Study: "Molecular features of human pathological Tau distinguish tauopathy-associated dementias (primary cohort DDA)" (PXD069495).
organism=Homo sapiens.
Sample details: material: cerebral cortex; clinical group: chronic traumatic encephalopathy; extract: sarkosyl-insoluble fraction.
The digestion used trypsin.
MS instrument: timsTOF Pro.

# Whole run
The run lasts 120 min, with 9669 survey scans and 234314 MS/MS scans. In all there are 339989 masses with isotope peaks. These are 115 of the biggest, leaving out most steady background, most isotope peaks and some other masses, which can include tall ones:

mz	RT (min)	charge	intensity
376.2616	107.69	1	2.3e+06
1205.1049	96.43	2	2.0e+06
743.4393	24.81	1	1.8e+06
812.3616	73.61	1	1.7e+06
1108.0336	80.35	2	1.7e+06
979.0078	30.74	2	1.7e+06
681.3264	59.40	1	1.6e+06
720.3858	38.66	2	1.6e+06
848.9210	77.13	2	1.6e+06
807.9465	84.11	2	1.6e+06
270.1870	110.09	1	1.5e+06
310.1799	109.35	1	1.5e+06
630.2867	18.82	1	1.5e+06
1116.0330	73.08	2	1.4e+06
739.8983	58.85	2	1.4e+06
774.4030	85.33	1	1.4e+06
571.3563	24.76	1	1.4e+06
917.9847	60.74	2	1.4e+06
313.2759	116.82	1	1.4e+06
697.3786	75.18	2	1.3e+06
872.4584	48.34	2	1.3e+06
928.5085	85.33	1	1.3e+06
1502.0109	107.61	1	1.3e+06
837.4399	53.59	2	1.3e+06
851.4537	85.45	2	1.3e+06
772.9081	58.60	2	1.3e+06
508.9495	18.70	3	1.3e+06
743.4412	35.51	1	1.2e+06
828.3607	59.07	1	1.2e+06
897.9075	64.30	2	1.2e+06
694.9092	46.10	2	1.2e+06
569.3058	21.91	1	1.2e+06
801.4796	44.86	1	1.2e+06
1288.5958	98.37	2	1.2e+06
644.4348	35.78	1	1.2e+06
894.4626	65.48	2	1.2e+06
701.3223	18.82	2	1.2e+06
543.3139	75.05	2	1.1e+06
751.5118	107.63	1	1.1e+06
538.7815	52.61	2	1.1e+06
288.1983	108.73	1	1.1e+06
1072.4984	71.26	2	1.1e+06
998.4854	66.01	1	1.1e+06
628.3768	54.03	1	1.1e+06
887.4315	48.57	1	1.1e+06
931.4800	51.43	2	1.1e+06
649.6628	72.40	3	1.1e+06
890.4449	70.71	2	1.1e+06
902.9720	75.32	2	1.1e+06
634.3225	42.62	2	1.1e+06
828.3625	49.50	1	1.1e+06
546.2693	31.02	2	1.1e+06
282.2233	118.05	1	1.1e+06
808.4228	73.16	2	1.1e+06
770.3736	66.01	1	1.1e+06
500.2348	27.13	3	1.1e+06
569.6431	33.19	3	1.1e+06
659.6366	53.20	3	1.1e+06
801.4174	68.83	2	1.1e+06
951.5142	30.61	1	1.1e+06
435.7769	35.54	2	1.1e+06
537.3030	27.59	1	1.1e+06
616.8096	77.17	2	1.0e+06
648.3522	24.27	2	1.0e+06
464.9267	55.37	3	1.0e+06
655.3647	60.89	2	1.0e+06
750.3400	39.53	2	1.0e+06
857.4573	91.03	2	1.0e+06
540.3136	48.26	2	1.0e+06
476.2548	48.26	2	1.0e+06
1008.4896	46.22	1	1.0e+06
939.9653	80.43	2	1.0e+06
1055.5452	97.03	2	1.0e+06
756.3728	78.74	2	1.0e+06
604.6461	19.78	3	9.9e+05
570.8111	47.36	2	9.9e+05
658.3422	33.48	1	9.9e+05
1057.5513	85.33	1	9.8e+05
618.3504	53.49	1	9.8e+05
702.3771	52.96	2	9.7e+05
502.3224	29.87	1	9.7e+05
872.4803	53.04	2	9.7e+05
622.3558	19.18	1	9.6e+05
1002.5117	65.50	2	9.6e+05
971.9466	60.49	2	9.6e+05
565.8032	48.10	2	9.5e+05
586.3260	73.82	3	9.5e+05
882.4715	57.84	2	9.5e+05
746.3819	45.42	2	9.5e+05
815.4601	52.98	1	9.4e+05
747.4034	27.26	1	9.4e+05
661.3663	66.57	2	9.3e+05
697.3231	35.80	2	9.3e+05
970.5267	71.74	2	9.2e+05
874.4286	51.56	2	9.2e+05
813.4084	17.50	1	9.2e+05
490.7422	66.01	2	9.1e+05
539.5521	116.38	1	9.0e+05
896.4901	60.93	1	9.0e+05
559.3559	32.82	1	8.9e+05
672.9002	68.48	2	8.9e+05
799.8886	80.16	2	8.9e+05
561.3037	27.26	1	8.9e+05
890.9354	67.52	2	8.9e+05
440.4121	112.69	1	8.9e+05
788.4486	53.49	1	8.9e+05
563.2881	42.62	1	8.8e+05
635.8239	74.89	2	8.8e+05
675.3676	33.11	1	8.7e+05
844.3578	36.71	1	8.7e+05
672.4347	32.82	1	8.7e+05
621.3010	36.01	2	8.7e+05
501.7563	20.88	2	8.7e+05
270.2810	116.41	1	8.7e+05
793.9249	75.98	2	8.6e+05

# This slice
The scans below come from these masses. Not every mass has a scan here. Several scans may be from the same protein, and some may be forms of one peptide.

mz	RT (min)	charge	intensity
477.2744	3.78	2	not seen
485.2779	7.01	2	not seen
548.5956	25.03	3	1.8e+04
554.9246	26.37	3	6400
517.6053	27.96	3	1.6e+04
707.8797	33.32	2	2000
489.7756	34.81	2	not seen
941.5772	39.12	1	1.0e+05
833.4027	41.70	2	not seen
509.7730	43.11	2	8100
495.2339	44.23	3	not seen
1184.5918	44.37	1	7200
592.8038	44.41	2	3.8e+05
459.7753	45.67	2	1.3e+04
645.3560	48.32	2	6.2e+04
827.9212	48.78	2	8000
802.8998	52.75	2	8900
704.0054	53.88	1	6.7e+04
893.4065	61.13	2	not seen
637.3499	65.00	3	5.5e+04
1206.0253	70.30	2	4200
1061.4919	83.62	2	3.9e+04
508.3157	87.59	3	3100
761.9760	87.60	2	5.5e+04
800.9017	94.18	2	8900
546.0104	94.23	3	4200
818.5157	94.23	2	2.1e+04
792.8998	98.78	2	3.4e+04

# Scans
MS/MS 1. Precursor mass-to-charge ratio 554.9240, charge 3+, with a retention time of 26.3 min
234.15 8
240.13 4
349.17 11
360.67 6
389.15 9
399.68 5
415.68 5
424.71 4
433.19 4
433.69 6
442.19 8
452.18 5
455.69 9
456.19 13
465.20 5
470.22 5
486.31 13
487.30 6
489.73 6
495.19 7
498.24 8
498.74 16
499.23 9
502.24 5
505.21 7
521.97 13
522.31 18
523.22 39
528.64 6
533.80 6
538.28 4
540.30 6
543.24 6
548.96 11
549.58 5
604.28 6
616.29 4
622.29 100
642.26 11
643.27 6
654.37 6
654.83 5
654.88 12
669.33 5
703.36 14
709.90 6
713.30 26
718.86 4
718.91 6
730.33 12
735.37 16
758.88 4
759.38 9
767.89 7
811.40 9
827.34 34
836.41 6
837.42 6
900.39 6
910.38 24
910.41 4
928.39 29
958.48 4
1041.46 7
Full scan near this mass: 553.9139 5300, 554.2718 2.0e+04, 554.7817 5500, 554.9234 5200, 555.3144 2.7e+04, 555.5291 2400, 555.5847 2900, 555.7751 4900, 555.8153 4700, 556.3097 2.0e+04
Possible sequences:
  FNAHGDANTIVC[Propionamide]N[Deamidated]SK - 0.98
Protein: Galectin-1 (LGALS1, P09382)
Interpreted peaks: [(234.15, "y2"), (349.17, "y3"), (523.22, "y4"), (622.29, "y5"), (735.37, "y6"), (836.41, "y7"), (470.22, "b4"), (642.26, "b6"), (713.30, "b7"), (827.34, "b8"), (928.39, "b9"), (1041.46, "b10"), (505.21, "y4-H2O"), (604.28, "y5-H2O"), (502.24, "y9-H2O++"), (910.38, "b9-H2O"), (455.69, "b9-H2O++"), (456.19, "b9-NH3++"), (900.39, "a9"), (389.15, "internal VC[Propionamide]N[Deamidated]"), (837.42, "y7 isotope")]

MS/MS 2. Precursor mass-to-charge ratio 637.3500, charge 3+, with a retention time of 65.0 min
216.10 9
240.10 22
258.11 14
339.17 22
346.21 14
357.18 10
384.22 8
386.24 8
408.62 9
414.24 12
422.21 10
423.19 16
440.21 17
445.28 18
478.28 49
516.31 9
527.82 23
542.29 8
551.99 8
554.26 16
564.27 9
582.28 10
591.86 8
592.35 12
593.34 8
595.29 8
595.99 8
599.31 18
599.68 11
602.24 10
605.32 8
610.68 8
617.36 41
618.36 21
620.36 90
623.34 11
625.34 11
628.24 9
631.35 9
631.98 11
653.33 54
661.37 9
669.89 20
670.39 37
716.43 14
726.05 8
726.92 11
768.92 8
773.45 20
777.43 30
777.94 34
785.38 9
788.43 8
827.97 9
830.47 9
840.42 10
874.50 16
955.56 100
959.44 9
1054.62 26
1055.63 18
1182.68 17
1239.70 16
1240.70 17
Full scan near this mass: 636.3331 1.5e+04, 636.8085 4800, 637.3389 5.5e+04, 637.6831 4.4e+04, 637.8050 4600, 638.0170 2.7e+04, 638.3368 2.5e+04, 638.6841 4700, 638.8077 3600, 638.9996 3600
Possible sequences: no confident match

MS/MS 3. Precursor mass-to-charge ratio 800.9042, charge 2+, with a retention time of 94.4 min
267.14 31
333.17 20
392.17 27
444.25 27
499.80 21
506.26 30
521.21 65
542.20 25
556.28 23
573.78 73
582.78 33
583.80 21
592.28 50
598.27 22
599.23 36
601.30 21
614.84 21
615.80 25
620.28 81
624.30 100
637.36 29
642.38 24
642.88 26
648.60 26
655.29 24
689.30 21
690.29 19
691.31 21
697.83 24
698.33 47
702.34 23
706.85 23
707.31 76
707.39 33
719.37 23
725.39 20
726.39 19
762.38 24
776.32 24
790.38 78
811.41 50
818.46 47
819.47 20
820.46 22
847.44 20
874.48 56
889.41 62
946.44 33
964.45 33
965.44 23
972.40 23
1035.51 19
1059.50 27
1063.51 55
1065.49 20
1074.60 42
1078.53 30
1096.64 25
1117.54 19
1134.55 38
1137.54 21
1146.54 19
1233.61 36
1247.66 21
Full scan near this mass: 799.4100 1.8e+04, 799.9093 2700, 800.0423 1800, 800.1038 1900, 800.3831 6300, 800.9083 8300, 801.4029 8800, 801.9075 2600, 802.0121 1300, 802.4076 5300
Possible sequences:
  AVPFM[Oxidation]EVSSLGVTTF - 0.70
  AVP[Oxidation]FMEVSSLGVTTF - 0.05
Protein: G-protein coupled receptor 37-like 1 (GPR37L1, O60883), if the peptide is right
Interpreted peaks for the first candidate: [(267.14, "y2"), (637.36, "y6"), (811.41, "y8"), (691.31, "b6"), (790.38, "b7"), (964.45, "b9"), (1134.55, "b11"), (1233.61, "b12"), (506.26, "y5-H2O"), (726.39, "b7-CH4SO"), (946.44, "b9-H2O"), (1059.50, "b10-H2O"), (762.38, "a7")]

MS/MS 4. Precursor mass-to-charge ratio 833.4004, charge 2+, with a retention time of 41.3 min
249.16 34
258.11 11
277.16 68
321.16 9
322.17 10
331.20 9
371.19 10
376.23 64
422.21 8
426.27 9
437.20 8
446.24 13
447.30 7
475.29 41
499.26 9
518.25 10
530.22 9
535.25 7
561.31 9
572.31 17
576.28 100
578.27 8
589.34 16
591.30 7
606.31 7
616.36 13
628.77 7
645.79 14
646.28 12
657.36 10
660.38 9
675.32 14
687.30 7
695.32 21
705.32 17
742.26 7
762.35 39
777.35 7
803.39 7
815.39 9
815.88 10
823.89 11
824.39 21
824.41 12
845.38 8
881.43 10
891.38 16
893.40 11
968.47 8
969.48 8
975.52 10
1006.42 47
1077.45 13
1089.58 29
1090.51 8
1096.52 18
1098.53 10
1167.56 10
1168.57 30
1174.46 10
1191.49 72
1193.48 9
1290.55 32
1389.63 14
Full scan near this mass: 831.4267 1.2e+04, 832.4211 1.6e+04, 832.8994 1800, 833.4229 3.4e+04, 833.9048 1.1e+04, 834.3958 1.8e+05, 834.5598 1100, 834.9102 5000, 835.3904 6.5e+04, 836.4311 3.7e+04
Possible sequences:
  YLVVNADEGEPGTC[Propionamide]K - 0.99
Protein: NADH dehydrogenase [ubiquinone] flavoprotein 1, mitochondrial (NDUFV1, P49821)
Interpreted peaks: [(321.16, "y2"), (422.21, "y3"), (576.28, "y5"), (705.32, "y6"), (762.35, "y7"), (891.38, "y8"), (1006.42, "y9"), (1077.45, "y10"), (1191.49, "y11"), (1290.55, "y12"), (645.79, "y12++"), (1389.63, "y13"), (695.32, "y13++"), (277.16, "b2"), (376.23, "b3"), (475.29, "b4"), (589.34, "b5"), (660.38, "b6"), (1090.51, "b10"), (530.22, "y10-H2O++"), (1174.46, "y11-NH3"), (572.31, "b5-NH3"), (249.16, "a2"), (447.30, "a4"), (824.39, "precursor-H2O++")]

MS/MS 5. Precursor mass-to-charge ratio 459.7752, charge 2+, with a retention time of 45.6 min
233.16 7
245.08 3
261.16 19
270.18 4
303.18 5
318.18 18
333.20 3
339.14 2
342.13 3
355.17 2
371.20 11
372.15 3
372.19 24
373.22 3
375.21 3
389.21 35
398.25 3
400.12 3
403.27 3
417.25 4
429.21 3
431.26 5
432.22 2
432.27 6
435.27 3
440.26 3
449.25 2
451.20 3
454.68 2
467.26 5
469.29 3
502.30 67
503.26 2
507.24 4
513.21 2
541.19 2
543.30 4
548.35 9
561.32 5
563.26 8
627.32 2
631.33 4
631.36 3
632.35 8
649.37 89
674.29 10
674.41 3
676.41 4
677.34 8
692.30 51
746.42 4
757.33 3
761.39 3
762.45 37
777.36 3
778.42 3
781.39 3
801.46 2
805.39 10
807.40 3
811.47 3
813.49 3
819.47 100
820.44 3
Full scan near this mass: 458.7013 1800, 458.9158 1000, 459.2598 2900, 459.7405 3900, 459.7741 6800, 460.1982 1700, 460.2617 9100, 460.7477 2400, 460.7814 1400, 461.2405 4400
Possible sequences: none found

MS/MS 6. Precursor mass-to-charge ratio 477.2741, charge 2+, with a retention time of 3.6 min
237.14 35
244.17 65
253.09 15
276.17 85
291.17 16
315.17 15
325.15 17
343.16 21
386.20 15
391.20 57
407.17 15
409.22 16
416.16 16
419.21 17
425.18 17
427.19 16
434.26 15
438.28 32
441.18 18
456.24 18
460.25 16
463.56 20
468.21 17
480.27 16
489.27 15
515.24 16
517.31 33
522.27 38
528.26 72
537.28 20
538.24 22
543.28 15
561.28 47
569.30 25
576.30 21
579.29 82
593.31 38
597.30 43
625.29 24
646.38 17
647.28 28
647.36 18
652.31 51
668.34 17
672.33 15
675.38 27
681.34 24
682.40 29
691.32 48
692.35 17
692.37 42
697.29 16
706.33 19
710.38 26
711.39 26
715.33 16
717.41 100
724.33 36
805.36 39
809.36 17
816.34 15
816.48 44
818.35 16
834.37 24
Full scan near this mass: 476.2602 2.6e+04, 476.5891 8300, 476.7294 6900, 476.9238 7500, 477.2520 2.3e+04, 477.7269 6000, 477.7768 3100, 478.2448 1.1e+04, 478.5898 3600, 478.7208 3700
Possible sequences:
  HVATSTLPK - 0.99
Protein: G-protein coupled receptor 37-like 1 (GPR37L1, O60883)
Interpreted peaks: [(244.17, "y2"), (646.38, "y6"), (717.41, "y7"), (816.48, "y8"), (237.14, "b2"), (409.22, "b4"), (597.30, "b6"), (710.38, "b7"), (579.29, "b6-H2O"), (692.37, "b7-H2O"), (569.30, "a6")]

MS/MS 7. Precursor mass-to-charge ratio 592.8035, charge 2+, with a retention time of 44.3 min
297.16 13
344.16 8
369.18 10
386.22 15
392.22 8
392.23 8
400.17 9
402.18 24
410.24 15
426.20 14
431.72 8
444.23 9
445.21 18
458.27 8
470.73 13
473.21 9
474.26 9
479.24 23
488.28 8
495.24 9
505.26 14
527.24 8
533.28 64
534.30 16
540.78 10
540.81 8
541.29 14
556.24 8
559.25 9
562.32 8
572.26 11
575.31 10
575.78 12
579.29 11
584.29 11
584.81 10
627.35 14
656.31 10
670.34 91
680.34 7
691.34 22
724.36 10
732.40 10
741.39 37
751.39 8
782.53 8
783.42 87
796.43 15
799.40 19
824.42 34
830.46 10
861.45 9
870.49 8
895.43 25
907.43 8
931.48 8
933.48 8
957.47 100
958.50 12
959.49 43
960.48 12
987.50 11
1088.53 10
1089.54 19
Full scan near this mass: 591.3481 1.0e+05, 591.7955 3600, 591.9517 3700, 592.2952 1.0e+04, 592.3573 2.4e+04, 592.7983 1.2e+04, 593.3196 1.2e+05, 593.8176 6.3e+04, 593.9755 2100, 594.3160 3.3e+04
Possible sequences:
  NLC[Propionamide]LHFNPR - 0.99
Protein: Galectin-1 (LGALS1, P09382)
Interpreted peaks: [(386.22, "y3"), (533.28, "y4"), (670.34, "y5"), (783.42, "y6"), (392.22, "y6++"), (957.47, "y7"), (479.24, "y7++"), (402.18, "b3"), (799.40, "b6"), (369.18, "y3-NH3"), (470.73, "y7-NH3++"), (895.43, "b7-H2O"), (584.29, "precursor-NH3++"), (572.26, "internal C[Propionamide]LHF")]

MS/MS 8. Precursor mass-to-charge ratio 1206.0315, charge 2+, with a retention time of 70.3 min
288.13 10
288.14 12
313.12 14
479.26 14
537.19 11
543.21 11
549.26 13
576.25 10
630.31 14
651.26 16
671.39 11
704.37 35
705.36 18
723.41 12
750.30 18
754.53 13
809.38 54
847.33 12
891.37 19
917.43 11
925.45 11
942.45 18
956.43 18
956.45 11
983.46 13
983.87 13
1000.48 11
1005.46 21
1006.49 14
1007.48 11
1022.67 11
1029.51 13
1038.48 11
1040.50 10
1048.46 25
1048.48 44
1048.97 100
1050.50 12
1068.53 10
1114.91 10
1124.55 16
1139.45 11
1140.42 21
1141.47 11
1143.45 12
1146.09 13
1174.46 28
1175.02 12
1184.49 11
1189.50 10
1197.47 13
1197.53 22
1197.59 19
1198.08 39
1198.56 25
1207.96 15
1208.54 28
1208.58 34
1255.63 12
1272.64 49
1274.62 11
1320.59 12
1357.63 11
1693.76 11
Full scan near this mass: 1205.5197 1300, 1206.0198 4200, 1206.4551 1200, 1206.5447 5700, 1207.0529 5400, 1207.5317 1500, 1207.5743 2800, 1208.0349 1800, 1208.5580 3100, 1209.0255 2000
Possible sequences:
  EWPYC[Propionamide]SQC[Propionamide]PAVWN[Deamidated]GSGAVSAR - 0.55
Protein: Syntaxin-binding protein 3 (STXBP3, O00186), if the peptide is right
Interpreted peaks: [(704.37, "y8"), (1005.46, "y10"), (1272.64, "y13"), (1048.46, "y19++"), (576.25, "b4"), (750.30, "b5"), (1255.63, "y13-NH3"), (288.13, "a2"), (1197.53, "precursor-NH3++")]

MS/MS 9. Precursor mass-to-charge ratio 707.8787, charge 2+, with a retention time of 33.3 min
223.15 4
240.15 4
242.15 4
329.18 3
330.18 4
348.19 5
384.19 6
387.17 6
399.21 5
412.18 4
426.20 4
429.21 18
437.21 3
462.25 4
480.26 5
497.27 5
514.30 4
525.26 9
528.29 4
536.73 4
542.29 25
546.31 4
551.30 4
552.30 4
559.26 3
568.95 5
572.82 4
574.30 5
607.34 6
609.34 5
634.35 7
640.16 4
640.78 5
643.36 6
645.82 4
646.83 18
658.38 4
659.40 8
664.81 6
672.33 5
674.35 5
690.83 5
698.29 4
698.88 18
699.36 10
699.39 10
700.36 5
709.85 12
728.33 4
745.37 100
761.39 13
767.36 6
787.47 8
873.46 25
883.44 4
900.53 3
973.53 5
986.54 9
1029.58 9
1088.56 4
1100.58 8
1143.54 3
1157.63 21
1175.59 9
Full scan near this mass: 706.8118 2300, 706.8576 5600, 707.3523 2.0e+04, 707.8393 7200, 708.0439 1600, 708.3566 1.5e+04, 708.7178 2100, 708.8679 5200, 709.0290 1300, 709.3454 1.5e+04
Possible sequences:
  SNLNLKPGEC[Propionamide]LR - 0.99
Protein: Galectin-1 (LGALS1, P09382)
Interpreted peaks: [(462.25, "y3"), (745.37, "y6"), (873.46, "y7"), (986.54, "y8"), (1100.58, "y9"), (607.34, "y10++"), (429.21, "b4"), (542.29, "b5"), (728.33, "y6-NH3"), (412.18, "b4-NH3"), (525.26, "b5-NH3"), (514.30, "a5"), (698.88, "precursor-H2O++"), (699.36, "precursor-NH3++")]

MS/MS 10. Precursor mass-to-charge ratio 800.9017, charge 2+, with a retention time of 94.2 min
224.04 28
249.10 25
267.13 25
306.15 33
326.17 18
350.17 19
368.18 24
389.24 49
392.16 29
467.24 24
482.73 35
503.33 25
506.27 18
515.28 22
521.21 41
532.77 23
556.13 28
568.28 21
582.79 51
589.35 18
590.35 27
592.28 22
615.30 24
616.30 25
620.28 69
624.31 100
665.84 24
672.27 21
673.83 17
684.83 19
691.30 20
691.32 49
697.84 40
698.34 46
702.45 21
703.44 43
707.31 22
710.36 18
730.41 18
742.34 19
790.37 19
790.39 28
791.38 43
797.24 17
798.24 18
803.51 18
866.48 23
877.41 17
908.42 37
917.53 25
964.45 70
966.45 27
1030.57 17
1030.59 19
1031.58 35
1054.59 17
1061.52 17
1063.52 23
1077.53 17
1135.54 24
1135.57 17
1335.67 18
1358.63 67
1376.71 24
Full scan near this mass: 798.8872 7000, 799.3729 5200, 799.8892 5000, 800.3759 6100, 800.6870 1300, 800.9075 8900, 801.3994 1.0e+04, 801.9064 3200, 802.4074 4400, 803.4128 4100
Possible sequences:
  AVPFM[Oxidation]EVSSLGVTTF - 0.85
  AVP[Oxidation]FMEVSSLGVTTF - 0.10
Protein: G-protein coupled receptor 37-like 1 (GPR37L1, O60883)
Interpreted peaks for the first candidate: [(267.13, "y2"), (368.18, "y3"), (467.24, "y4"), (691.32, "b6"), (790.37, "b7"), (877.41, "b8"), (964.45, "b9"), (1077.53, "b10"), (350.17, "y3-H2O"), (506.27, "y5-H2O")]

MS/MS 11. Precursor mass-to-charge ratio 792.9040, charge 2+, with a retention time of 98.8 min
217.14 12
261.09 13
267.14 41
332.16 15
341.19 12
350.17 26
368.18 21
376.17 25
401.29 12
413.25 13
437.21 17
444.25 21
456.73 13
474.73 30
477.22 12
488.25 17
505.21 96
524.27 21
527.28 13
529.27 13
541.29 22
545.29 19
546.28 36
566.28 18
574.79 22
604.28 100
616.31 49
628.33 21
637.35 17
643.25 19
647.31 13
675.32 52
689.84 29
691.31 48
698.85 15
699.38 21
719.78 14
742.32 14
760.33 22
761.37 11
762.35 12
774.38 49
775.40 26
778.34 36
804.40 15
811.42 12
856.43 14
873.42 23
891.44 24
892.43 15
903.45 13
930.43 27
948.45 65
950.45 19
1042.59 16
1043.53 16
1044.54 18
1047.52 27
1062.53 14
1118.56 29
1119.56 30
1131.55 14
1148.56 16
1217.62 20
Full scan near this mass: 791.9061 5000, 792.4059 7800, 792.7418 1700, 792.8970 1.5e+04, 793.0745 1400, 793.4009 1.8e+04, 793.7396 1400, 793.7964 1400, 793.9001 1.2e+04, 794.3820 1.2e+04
Compared with scan 10, this peptide measures about 16.00 Da lighter. Recurring here: that scan's y2 and y3. Shifted by that mass: that scan's b6 to 675.32, b7 to 774.38, b9 to 948.45.
Possible sequences:
  AVPFMEVSSLGVTTF - 0.99
Protein: G-protein coupled receptor 37-like 1 (GPR37L1, O60883)
Interpreted peaks: [(267.14, "y2"), (368.18, "y3"), (524.27, "y5"), (637.35, "y6"), (811.42, "y8"), (546.28, "b5"), (675.32, "b6"), (774.38, "b7"), (948.45, "b9"), (1118.56, "b11"), (1217.62, "b12"), (350.17, "y3-H2O"), (930.43, "b9-H2O"), (1043.53, "b10-H2O"), (376.17, "internal PFM"), (505.21, "internal PFME"), (604.28, "internal PFMEV"), (691.31, "internal PFMEVS"), (1044.54, "b10-H2O isotope"), (1119.56, "b11 isotope")]

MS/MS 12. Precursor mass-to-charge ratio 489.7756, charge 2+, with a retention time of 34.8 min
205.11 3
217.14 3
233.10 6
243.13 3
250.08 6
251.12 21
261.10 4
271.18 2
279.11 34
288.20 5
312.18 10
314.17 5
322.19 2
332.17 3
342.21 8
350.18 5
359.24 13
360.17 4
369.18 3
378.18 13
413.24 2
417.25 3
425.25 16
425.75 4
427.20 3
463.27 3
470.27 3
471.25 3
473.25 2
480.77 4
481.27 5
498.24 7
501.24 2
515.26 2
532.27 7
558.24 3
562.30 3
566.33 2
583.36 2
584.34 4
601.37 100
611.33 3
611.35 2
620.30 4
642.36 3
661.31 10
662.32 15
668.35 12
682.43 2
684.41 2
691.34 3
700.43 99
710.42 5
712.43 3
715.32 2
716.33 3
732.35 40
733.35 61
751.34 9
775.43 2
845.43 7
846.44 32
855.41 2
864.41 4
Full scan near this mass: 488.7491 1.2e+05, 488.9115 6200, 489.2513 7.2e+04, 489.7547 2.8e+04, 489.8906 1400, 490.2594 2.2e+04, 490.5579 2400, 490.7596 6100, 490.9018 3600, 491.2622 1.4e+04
Possible sequences: no confident match

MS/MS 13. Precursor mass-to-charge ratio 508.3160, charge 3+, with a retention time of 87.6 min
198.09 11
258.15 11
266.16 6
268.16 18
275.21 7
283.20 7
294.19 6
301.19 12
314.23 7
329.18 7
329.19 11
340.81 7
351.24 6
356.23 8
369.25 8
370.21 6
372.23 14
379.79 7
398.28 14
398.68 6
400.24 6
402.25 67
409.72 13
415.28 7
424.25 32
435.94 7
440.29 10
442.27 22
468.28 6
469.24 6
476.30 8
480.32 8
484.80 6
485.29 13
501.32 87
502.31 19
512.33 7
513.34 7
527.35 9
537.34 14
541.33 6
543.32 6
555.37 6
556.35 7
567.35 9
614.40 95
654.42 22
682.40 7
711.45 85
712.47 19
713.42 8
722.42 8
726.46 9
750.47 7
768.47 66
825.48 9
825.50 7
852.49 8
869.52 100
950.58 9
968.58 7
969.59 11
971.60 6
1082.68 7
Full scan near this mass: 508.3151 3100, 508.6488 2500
Possible sequences:
  ASGLLLVTGPLVLNR - 0.99
Protein: Large ribosomal subunit protein eL6 (RPL6, Q02878)
Interpreted peaks: [(402.25, "y3"), (501.32, "y4"), (614.40, "y5"), (711.45, "y6"), (356.23, "y6++"), (768.47, "y7"), (869.52, "y8"), (968.58, "y9"), (484.80, "y9++"), (541.33, "y10++"), (726.46, "y14++"), (329.18, "b4"), (442.27, "b5"), (654.42, "b7"), (852.49, "y8-NH3"), (950.58, "y9-H2O"), (198.09, "b3-H2O"), (424.25, "b5-H2O"), (537.34, "b6-H2O"), (301.19, "a4"), (502.31, "precursor-H2O+++"), (258.15, "internal SGL"), (268.16, "internal GPL")]

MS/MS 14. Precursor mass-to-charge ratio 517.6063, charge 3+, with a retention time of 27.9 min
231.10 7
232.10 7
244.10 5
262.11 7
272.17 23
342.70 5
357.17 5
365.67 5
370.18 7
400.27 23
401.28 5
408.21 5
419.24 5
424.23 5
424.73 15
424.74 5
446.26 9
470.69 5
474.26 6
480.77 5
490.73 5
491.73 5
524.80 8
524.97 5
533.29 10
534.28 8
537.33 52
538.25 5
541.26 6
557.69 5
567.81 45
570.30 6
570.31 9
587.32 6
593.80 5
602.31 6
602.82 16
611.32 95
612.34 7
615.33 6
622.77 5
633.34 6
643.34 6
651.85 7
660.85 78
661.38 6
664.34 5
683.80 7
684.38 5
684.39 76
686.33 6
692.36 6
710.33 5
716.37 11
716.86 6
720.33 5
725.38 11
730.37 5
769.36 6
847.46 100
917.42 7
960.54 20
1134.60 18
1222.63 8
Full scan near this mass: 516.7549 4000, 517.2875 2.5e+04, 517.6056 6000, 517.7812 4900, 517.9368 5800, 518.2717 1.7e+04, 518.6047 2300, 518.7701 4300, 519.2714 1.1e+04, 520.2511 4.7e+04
Possible sequences:
  TEVSSSIYFHKPR - 0.99
Protein: G-protein coupled receptor 37-like 1 (GPR37L1, O60883)
Interpreted peaks: [(272.17, "y2"), (400.27, "y3"), (537.33, "y4"), (684.39, "y5"), (342.70, "y5++"), (847.46, "y6"), (424.23, "y6++"), (960.54, "y7"), (480.77, "y7++"), (1134.60, "y9"), (567.81, "y9++"), (611.32, "y10++"), (660.85, "y11++"), (725.38, "y12++"), (231.10, "b2"), (602.31, "y10-H2O++"), (602.82, "y10-NH3++"), (651.85, "y11-H2O++"), (716.37, "y12-H2O++"), (716.86, "y12-NH3++"), (686.33, "b7-H2O"), (244.10, "internal SSS-H2O"), (262.11, "internal SSS")]

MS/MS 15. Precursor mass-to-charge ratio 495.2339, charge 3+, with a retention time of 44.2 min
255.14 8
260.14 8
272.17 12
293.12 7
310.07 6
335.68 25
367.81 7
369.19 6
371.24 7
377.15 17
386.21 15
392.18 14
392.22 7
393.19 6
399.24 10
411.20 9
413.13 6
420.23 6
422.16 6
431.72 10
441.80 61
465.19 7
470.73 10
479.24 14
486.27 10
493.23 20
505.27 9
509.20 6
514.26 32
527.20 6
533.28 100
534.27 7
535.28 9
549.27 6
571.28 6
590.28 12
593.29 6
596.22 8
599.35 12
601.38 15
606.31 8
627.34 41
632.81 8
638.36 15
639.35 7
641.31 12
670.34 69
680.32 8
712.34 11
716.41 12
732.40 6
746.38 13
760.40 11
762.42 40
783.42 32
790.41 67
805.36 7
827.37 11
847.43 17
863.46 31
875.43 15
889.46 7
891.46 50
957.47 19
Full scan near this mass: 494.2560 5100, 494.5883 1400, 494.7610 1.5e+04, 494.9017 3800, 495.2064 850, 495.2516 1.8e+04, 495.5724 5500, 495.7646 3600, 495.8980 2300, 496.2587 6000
Possible sequences:
  DSN[Ammonia-loss]NLC[Propionamide]LHFNPR - 0.40
  DSNN[Ammonia-loss]LC[Propionamide]LHFNPR - 0.35
Protein: Galectin-1 (LGALS1, P09382), if the peptide is right
Interpreted peaks for the first candidate: [(272.17, "y2"), (386.21, "y3"), (533.28, "y4"), (670.34, "y5"), (335.68, "y5++"), (783.42, "y6"), (392.22, "y6++"), (957.47, "y7"), (479.24, "y7++"), (641.31, "y10++"), (527.20, "b5"), (255.14, "y2-NH3"), (369.19, "y3-NH3"), (470.73, "y7-NH3++"), (632.81, "y10-NH3++"), (509.20, "b5-H2O")]

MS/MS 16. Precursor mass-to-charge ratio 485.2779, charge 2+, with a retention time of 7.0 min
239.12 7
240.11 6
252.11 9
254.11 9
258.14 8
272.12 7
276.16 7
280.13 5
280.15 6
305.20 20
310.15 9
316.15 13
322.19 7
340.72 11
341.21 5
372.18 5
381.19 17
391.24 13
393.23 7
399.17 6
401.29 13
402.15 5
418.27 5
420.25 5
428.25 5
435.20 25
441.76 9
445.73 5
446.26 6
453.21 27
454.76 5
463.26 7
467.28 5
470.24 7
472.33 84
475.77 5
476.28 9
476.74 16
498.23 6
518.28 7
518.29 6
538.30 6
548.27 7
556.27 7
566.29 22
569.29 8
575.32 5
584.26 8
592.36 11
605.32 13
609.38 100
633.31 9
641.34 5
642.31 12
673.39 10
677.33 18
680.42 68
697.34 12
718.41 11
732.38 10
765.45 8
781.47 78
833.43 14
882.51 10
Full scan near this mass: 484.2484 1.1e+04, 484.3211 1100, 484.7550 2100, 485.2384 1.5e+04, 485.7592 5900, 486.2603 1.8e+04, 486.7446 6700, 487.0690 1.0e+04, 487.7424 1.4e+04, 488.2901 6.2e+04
Possible sequences:
  STTAHAILR - 0.99
Protein: Testis-specific gene 10 protein (TSGA10, Q9BZW7)
Interpreted peaks: [(401.29, "y3"), (472.33, "y4"), (609.38, "y5"), (305.20, "y5++"), (680.42, "y6"), (340.72, "y6++"), (781.47, "y7"), (391.24, "y7++"), (882.51, "y8"), (441.76, "y8++"), (498.23, "b5"), (592.36, "y5-NH3"), (272.12, "b3-H2O"), (470.24, "a5"), (310.15, "internal TAH"), (322.19, "internal HAI")]
Likely also present: HTVDIEEK (2+, m/z 485.75): y2 276.16, b4 453.21, y4 518.28, b5 566.29, y5 633.31, y6 732.38, y7 833.43

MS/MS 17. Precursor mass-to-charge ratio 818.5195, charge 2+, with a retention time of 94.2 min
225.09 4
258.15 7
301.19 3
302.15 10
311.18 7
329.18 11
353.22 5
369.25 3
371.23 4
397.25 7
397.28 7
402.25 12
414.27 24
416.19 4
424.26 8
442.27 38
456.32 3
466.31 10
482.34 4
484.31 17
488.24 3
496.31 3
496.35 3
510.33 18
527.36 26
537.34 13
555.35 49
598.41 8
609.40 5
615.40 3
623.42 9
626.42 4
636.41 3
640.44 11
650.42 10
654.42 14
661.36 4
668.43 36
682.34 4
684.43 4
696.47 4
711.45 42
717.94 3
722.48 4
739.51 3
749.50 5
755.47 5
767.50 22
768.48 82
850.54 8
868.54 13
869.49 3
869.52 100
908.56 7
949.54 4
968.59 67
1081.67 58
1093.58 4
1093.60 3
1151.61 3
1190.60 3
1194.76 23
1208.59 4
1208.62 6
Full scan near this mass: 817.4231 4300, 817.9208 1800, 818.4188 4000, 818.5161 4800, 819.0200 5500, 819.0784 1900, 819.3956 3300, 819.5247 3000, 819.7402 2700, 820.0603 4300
Compared with scan 13, the neutral mass is about 113.10 Da heavier. Shared peaks include scan 13's y3, y6, y7, y8 and y9. Moved by the same mass: that scan's b4 to 442.27 (b5 here), b7 to 767.50 (b8 here).
Possible sequences:
  LASGLLLVTGPLVLNR - 0.99
Protein: Large ribosomal subunit protein eL6 (RPL6, Q02878)
Interpreted peaks: [(402.25, "y3"), (711.45, "y6"), (768.48, "y7"), (869.52, "y8"), (968.59, "y9"), (1081.67, "y10"), (1194.76, "y11"), (654.42, "y12++"), (329.18, "b4"), (442.27, "b5"), (555.35, "b6"), (668.43, "b7"), (767.50, "b8"), (868.54, "b9"), (717.94, "y14-NH3++"), (424.26, "b5-H2O"), (537.34, "b6-H2O"), (650.42, "b7-H2O"), (850.54, "b9-H2O"), (301.19, "a4"), (414.27, "a5"), (527.36, "a6"), (640.44, "a7"), (739.51, "a8"), (371.23, "internal SGLL"), (397.28, "internal GLLL")]

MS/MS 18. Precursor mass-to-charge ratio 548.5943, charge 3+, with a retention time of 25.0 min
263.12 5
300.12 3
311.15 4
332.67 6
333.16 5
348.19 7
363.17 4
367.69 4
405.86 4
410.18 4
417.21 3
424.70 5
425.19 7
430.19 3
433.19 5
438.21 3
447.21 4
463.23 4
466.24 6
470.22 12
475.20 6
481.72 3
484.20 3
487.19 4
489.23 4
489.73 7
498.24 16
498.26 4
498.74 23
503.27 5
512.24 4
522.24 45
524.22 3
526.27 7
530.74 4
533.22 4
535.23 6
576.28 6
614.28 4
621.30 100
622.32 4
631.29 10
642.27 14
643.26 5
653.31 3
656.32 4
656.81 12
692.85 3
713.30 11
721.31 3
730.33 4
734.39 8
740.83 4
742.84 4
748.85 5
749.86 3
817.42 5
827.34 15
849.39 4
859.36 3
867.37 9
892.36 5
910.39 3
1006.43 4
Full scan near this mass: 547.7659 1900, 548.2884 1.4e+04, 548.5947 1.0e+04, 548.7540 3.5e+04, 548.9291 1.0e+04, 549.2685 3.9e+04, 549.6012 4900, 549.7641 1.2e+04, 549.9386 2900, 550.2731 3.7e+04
Against scan 1, this peptide measures about 18.99 Da lighter. Shared peaks include that scan's b4, b6, b7 and b8. Shifted by that mass: that scan's y7 to 817.42.
Possible sequences:
  FNAHGDANT[Dehydrated]IVC[Propionamide]NSK - 0.90
Protein: Galectin-1 (LGALS1, P09382)
Interpreted peaks: [(348.19, "y3"), (522.24, "y4"), (621.30, "y5"), (311.15, "y5++"), (734.39, "y6"), (367.69, "y6++"), (817.42, "y7"), (466.24, "y8++"), (656.32, "y12++"), (748.85, "y14++"), (470.22, "b4"), (642.27, "b6"), (713.30, "b7"), (827.34, "b8"), (910.39, "b9"), (512.24, "b10++"), (892.36, "b9-H2O"), (1006.43, "b10-NH3"), (475.20, "internal VC[Propionamide]NS")]

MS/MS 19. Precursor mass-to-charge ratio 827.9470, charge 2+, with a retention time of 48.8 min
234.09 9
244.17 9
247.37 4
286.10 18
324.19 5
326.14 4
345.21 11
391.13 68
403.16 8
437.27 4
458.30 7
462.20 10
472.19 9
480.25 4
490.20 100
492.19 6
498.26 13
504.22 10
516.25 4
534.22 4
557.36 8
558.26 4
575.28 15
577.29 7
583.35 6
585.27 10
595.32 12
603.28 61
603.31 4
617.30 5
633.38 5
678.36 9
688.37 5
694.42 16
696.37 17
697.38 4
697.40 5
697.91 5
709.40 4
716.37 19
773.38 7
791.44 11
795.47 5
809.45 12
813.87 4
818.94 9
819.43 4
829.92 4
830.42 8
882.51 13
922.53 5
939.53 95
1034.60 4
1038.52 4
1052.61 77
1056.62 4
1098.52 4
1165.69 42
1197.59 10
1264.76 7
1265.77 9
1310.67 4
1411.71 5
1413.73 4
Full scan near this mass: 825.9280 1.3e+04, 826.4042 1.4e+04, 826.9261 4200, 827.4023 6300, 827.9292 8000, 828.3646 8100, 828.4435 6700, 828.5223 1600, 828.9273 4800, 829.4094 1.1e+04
Possible sequences:
  SC[Propionamide]EVIIGSTHVLTPK - 0.99
Protein: Syntaxin-binding protein 3 (STXBP3, O00186)
Interpreted peaks: [(244.17, "y2"), (345.21, "y3"), (458.30, "y4"), (557.36, "y5"), (694.42, "y6"), (795.47, "y7"), (882.51, "y8"), (939.53, "y9"), (1052.61, "y10"), (1165.69, "y11"), (583.35, "y11++"), (1264.76, "y12"), (697.40, "y13++"), (391.13, "b3"), (490.20, "b4"), (603.28, "b5"), (716.37, "b6"), (773.38, "b7"), (1098.52, "b10"), (1197.59, "b11"), (1310.67, "b12"), (1411.71, "b13"), (1034.60, "y10-H2O"), (472.19, "b4-H2O"), (585.27, "b5-H2O"), (234.09, "a2"), (462.20, "a4"), (575.28, "a5"), (688.37, "a6"), (818.94, "precursor-H2O++"), (819.43, "precursor-NH3++"), (403.16, "internal C[Propionamide]EV"), (516.25, "internal C[Propionamide]EVI"), (697.91, "y13++ isotope")]

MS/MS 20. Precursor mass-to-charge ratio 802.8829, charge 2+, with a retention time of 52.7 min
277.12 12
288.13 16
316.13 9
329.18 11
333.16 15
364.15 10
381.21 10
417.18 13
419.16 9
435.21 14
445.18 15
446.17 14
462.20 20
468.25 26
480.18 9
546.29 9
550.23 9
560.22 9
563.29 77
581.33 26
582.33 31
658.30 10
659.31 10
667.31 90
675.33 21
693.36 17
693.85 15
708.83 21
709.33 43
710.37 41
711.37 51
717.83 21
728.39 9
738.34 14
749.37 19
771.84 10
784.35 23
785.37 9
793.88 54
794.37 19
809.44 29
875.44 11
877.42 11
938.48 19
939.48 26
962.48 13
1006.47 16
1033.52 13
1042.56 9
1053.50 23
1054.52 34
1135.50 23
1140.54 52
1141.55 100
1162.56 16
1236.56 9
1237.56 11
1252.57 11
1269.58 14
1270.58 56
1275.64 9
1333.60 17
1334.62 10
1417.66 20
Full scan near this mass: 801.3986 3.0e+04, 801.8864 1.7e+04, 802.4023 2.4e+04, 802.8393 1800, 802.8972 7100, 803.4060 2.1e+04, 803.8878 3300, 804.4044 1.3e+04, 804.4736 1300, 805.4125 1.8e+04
Possible sequences:
  LGTPTEEQWPSMTK - 0.99
Protein: Cyclin-dependent kinase 5 (CDK5, Q00535)
Interpreted peaks: [(563.29, "y5"), (749.37, "y6"), (877.42, "y7"), (1006.47, "y8"), (1135.50, "y9"), (1236.56, "y10"), (1333.60, "y11"), (667.31, "y11++"), (717.83, "y12++"), (658.30, "y11-H2O++"), (1417.66, "y12-NH3"), (708.83, "y12-H2O++"), (793.88, "precursor-H2O++"), (794.37, "precursor-NH3++"), (417.18, "internal PSMT"), (1237.56, "y10 isotope")]

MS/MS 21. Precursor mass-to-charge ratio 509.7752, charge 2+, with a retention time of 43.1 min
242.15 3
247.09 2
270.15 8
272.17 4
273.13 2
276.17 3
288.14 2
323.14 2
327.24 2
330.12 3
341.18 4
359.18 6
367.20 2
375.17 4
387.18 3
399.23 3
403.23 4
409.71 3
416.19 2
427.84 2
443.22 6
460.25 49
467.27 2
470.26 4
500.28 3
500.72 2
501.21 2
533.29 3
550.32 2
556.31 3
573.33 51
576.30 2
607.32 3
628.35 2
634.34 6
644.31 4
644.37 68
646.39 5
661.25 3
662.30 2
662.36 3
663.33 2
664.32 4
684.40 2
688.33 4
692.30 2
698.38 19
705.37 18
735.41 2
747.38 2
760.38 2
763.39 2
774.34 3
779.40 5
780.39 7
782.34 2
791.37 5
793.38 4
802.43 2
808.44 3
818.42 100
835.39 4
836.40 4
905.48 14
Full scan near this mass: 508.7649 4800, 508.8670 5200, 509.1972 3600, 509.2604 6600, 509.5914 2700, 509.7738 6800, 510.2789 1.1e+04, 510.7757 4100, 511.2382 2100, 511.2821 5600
Possible sequences:
  SLC[Propionamide]ALGIDR - 0.99
Protein: G-protein coupled receptor 37-like 1 (GPR37L1, O60883)
Interpreted peaks: [(403.23, "y3"), (460.25, "y4"), (573.33, "y5"), (644.37, "y6"), (818.42, "y7"), (409.71, "y7++"), (375.17, "b3"), (443.22, "y4-NH3"), (556.31, "y5-NH3"), (288.14, "internal LC[Propionamide]"), (416.19, "internal C[Propionamide]ALG")]

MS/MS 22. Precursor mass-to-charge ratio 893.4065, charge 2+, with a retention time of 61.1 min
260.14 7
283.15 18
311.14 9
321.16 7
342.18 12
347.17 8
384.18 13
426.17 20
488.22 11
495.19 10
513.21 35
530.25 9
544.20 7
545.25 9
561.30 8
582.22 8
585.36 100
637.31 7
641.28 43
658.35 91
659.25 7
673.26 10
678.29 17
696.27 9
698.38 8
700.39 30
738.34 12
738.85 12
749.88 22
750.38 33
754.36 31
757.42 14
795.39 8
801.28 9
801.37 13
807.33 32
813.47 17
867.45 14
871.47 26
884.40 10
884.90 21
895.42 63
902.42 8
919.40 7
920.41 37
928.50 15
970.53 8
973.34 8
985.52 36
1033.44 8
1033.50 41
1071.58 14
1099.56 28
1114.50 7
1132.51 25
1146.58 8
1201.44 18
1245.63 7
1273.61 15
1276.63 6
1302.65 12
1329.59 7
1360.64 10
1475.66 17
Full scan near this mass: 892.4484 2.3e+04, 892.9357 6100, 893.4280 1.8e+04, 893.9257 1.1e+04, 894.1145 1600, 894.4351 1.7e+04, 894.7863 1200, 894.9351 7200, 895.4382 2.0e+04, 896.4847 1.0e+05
Possible sequences:
  YFDSC[Propionamide]NGDLDPEIVK - 0.99
Protein: Cyclin-dependent kinase 5 (CDK5, Q00535)
Interpreted peaks: [(585.36, "y5"), (700.39, "y6"), (813.47, "y7"), (928.50, "y8"), (985.52, "y9"), (1099.56, "y10"), (1273.61, "y11"), (637.31, "y11++"), (1360.64, "y12"), (1475.66, "y13"), (738.34, "y13++"), (311.14, "b2"), (426.17, "b3"), (801.28, "b6"), (973.34, "b8"), (1201.44, "b10"), (495.19, "b4-H2O"), (283.15, "a2"), (884.40, "precursor-H2O++"), (884.90, "precursor-NH3++"), (738.85, "y13++ isotope")]

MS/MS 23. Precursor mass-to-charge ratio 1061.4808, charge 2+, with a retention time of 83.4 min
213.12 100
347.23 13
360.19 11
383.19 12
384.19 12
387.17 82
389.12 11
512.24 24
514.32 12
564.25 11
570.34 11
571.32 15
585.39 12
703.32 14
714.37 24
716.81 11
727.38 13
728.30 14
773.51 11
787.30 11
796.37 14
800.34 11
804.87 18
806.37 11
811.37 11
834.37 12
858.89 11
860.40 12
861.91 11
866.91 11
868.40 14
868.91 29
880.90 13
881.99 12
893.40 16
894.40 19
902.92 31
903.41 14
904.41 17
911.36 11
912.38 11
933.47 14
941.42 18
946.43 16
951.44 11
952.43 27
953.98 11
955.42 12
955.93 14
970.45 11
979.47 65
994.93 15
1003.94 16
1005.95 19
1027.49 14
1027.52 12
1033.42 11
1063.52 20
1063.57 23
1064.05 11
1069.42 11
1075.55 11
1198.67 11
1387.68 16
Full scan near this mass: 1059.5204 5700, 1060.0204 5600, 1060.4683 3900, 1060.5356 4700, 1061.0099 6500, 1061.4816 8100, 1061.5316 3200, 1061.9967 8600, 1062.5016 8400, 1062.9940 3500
Possible sequences:
  ISAEEALQHPYFSDFC[Propionamide]PP - 0.90
Protein: Cyclin-dependent kinase 5 (CDK5, Q00535)
Interpreted peaks: [(213.12, "y2"), (387.17, "y3"), (714.37, "b7"), (979.47, "b9"), (868.40, "b15++"), (955.42, "b16++"), (1003.94, "b17++"), (952.43, "y16-H2O++"), (383.19, "b4-H2O"), (512.24, "b5-H2O"), (946.43, "b16-H2O++"), (994.93, "b17-H2O++")]

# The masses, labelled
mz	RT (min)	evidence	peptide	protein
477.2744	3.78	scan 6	HVATSTLPK	GPR37L1
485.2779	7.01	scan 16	STTAHAILR	TSGA10
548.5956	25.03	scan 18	FNAHGDANT[Dehydrated]IVC[Propionamide]NSK	LGALS1
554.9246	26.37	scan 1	FNAHGDANTIVC[Propionamide]N[Deamidated]SK	LGALS1
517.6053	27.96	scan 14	TEVSSSIYFHKPR	GPR37L1
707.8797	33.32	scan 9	SNLNLKPGEC[Propionamide]LR	LGALS1
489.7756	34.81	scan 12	unknown	-
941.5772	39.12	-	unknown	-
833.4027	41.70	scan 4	YLVVNADEGEPGTC[Propionamide]K	NDUFV1
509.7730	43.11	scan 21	SLC[Propionamide]ALGIDR	GPR37L1
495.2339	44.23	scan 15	DSN[Ammonia-loss]NLC[Propionamide]LHFNPR (only a guess)	LGALS1, if the peptide is right
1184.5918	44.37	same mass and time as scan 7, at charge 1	NLC[Propionamide]LHFNPR	LGALS1
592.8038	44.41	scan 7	NLC[Propionamide]LHFNPR	LGALS1
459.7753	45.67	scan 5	unknown	-
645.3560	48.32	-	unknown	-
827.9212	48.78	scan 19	SC[Propionamide]EVIIGSTHVLTPK	STXBP3
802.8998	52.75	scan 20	LGTPTEEQWPSMTK	CDK5
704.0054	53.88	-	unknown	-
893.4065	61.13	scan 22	YFDSC[Propionamide]NGDLDPEIVK	CDK5
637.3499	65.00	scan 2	unknown	-
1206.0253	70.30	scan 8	EWPYC[Propionamide]SQC[Propionamide]PAVWN[Deamidated]GSGAVSAR (uncertain)	STXBP3, if the peptide is right
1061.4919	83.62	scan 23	ISAEEALQHPYFSDFC[Propionamide]PP	CDK5
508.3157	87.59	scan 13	ASGLLLVTGPLVLNR	RPL6
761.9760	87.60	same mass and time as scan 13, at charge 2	ASGLLLVTGPLVLNR	RPL6
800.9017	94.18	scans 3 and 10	AVPFM[Oxidation]EVSSLGVTTF (site uncertain)	GPR37L1
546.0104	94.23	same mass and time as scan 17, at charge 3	LASGLLLVTGPLVLNR	RPL6
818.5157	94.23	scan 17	LASGLLLVTGPLVLNR	RPL6
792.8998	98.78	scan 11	AVPFMEVSSLGVTTF	GPR37L1

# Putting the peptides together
- Scans 1, 7, 9 and 18: 3 peptides of Galectin-1 (LGALS1, P09382). These scans cover residues 8-19 and 41-64 of its 135 residues. Scan 15 may belong here too.
- Scans 6, 10, 11, 14 and 21: 4 peptides of G-protein coupled receptor 37-like 1 (GPR37L1, O60883). These scans cover residues 205-228, 230-238 and 457-469 of its 481 residues. Scan 3 may belong here too.
- Scans 13 and 17: 2 peptides of Large ribosomal subunit protein eL6 (RPL6, Q02878). These scans cover residues 168-183 of its 288 residues.
- Scans 20, 22 and 23: 3 peptides of Cyclin-dependent kinase 5 (CDK5, Q00535). These scans cover residues 90-104, 219-232 and 275-292 of its 292 residues.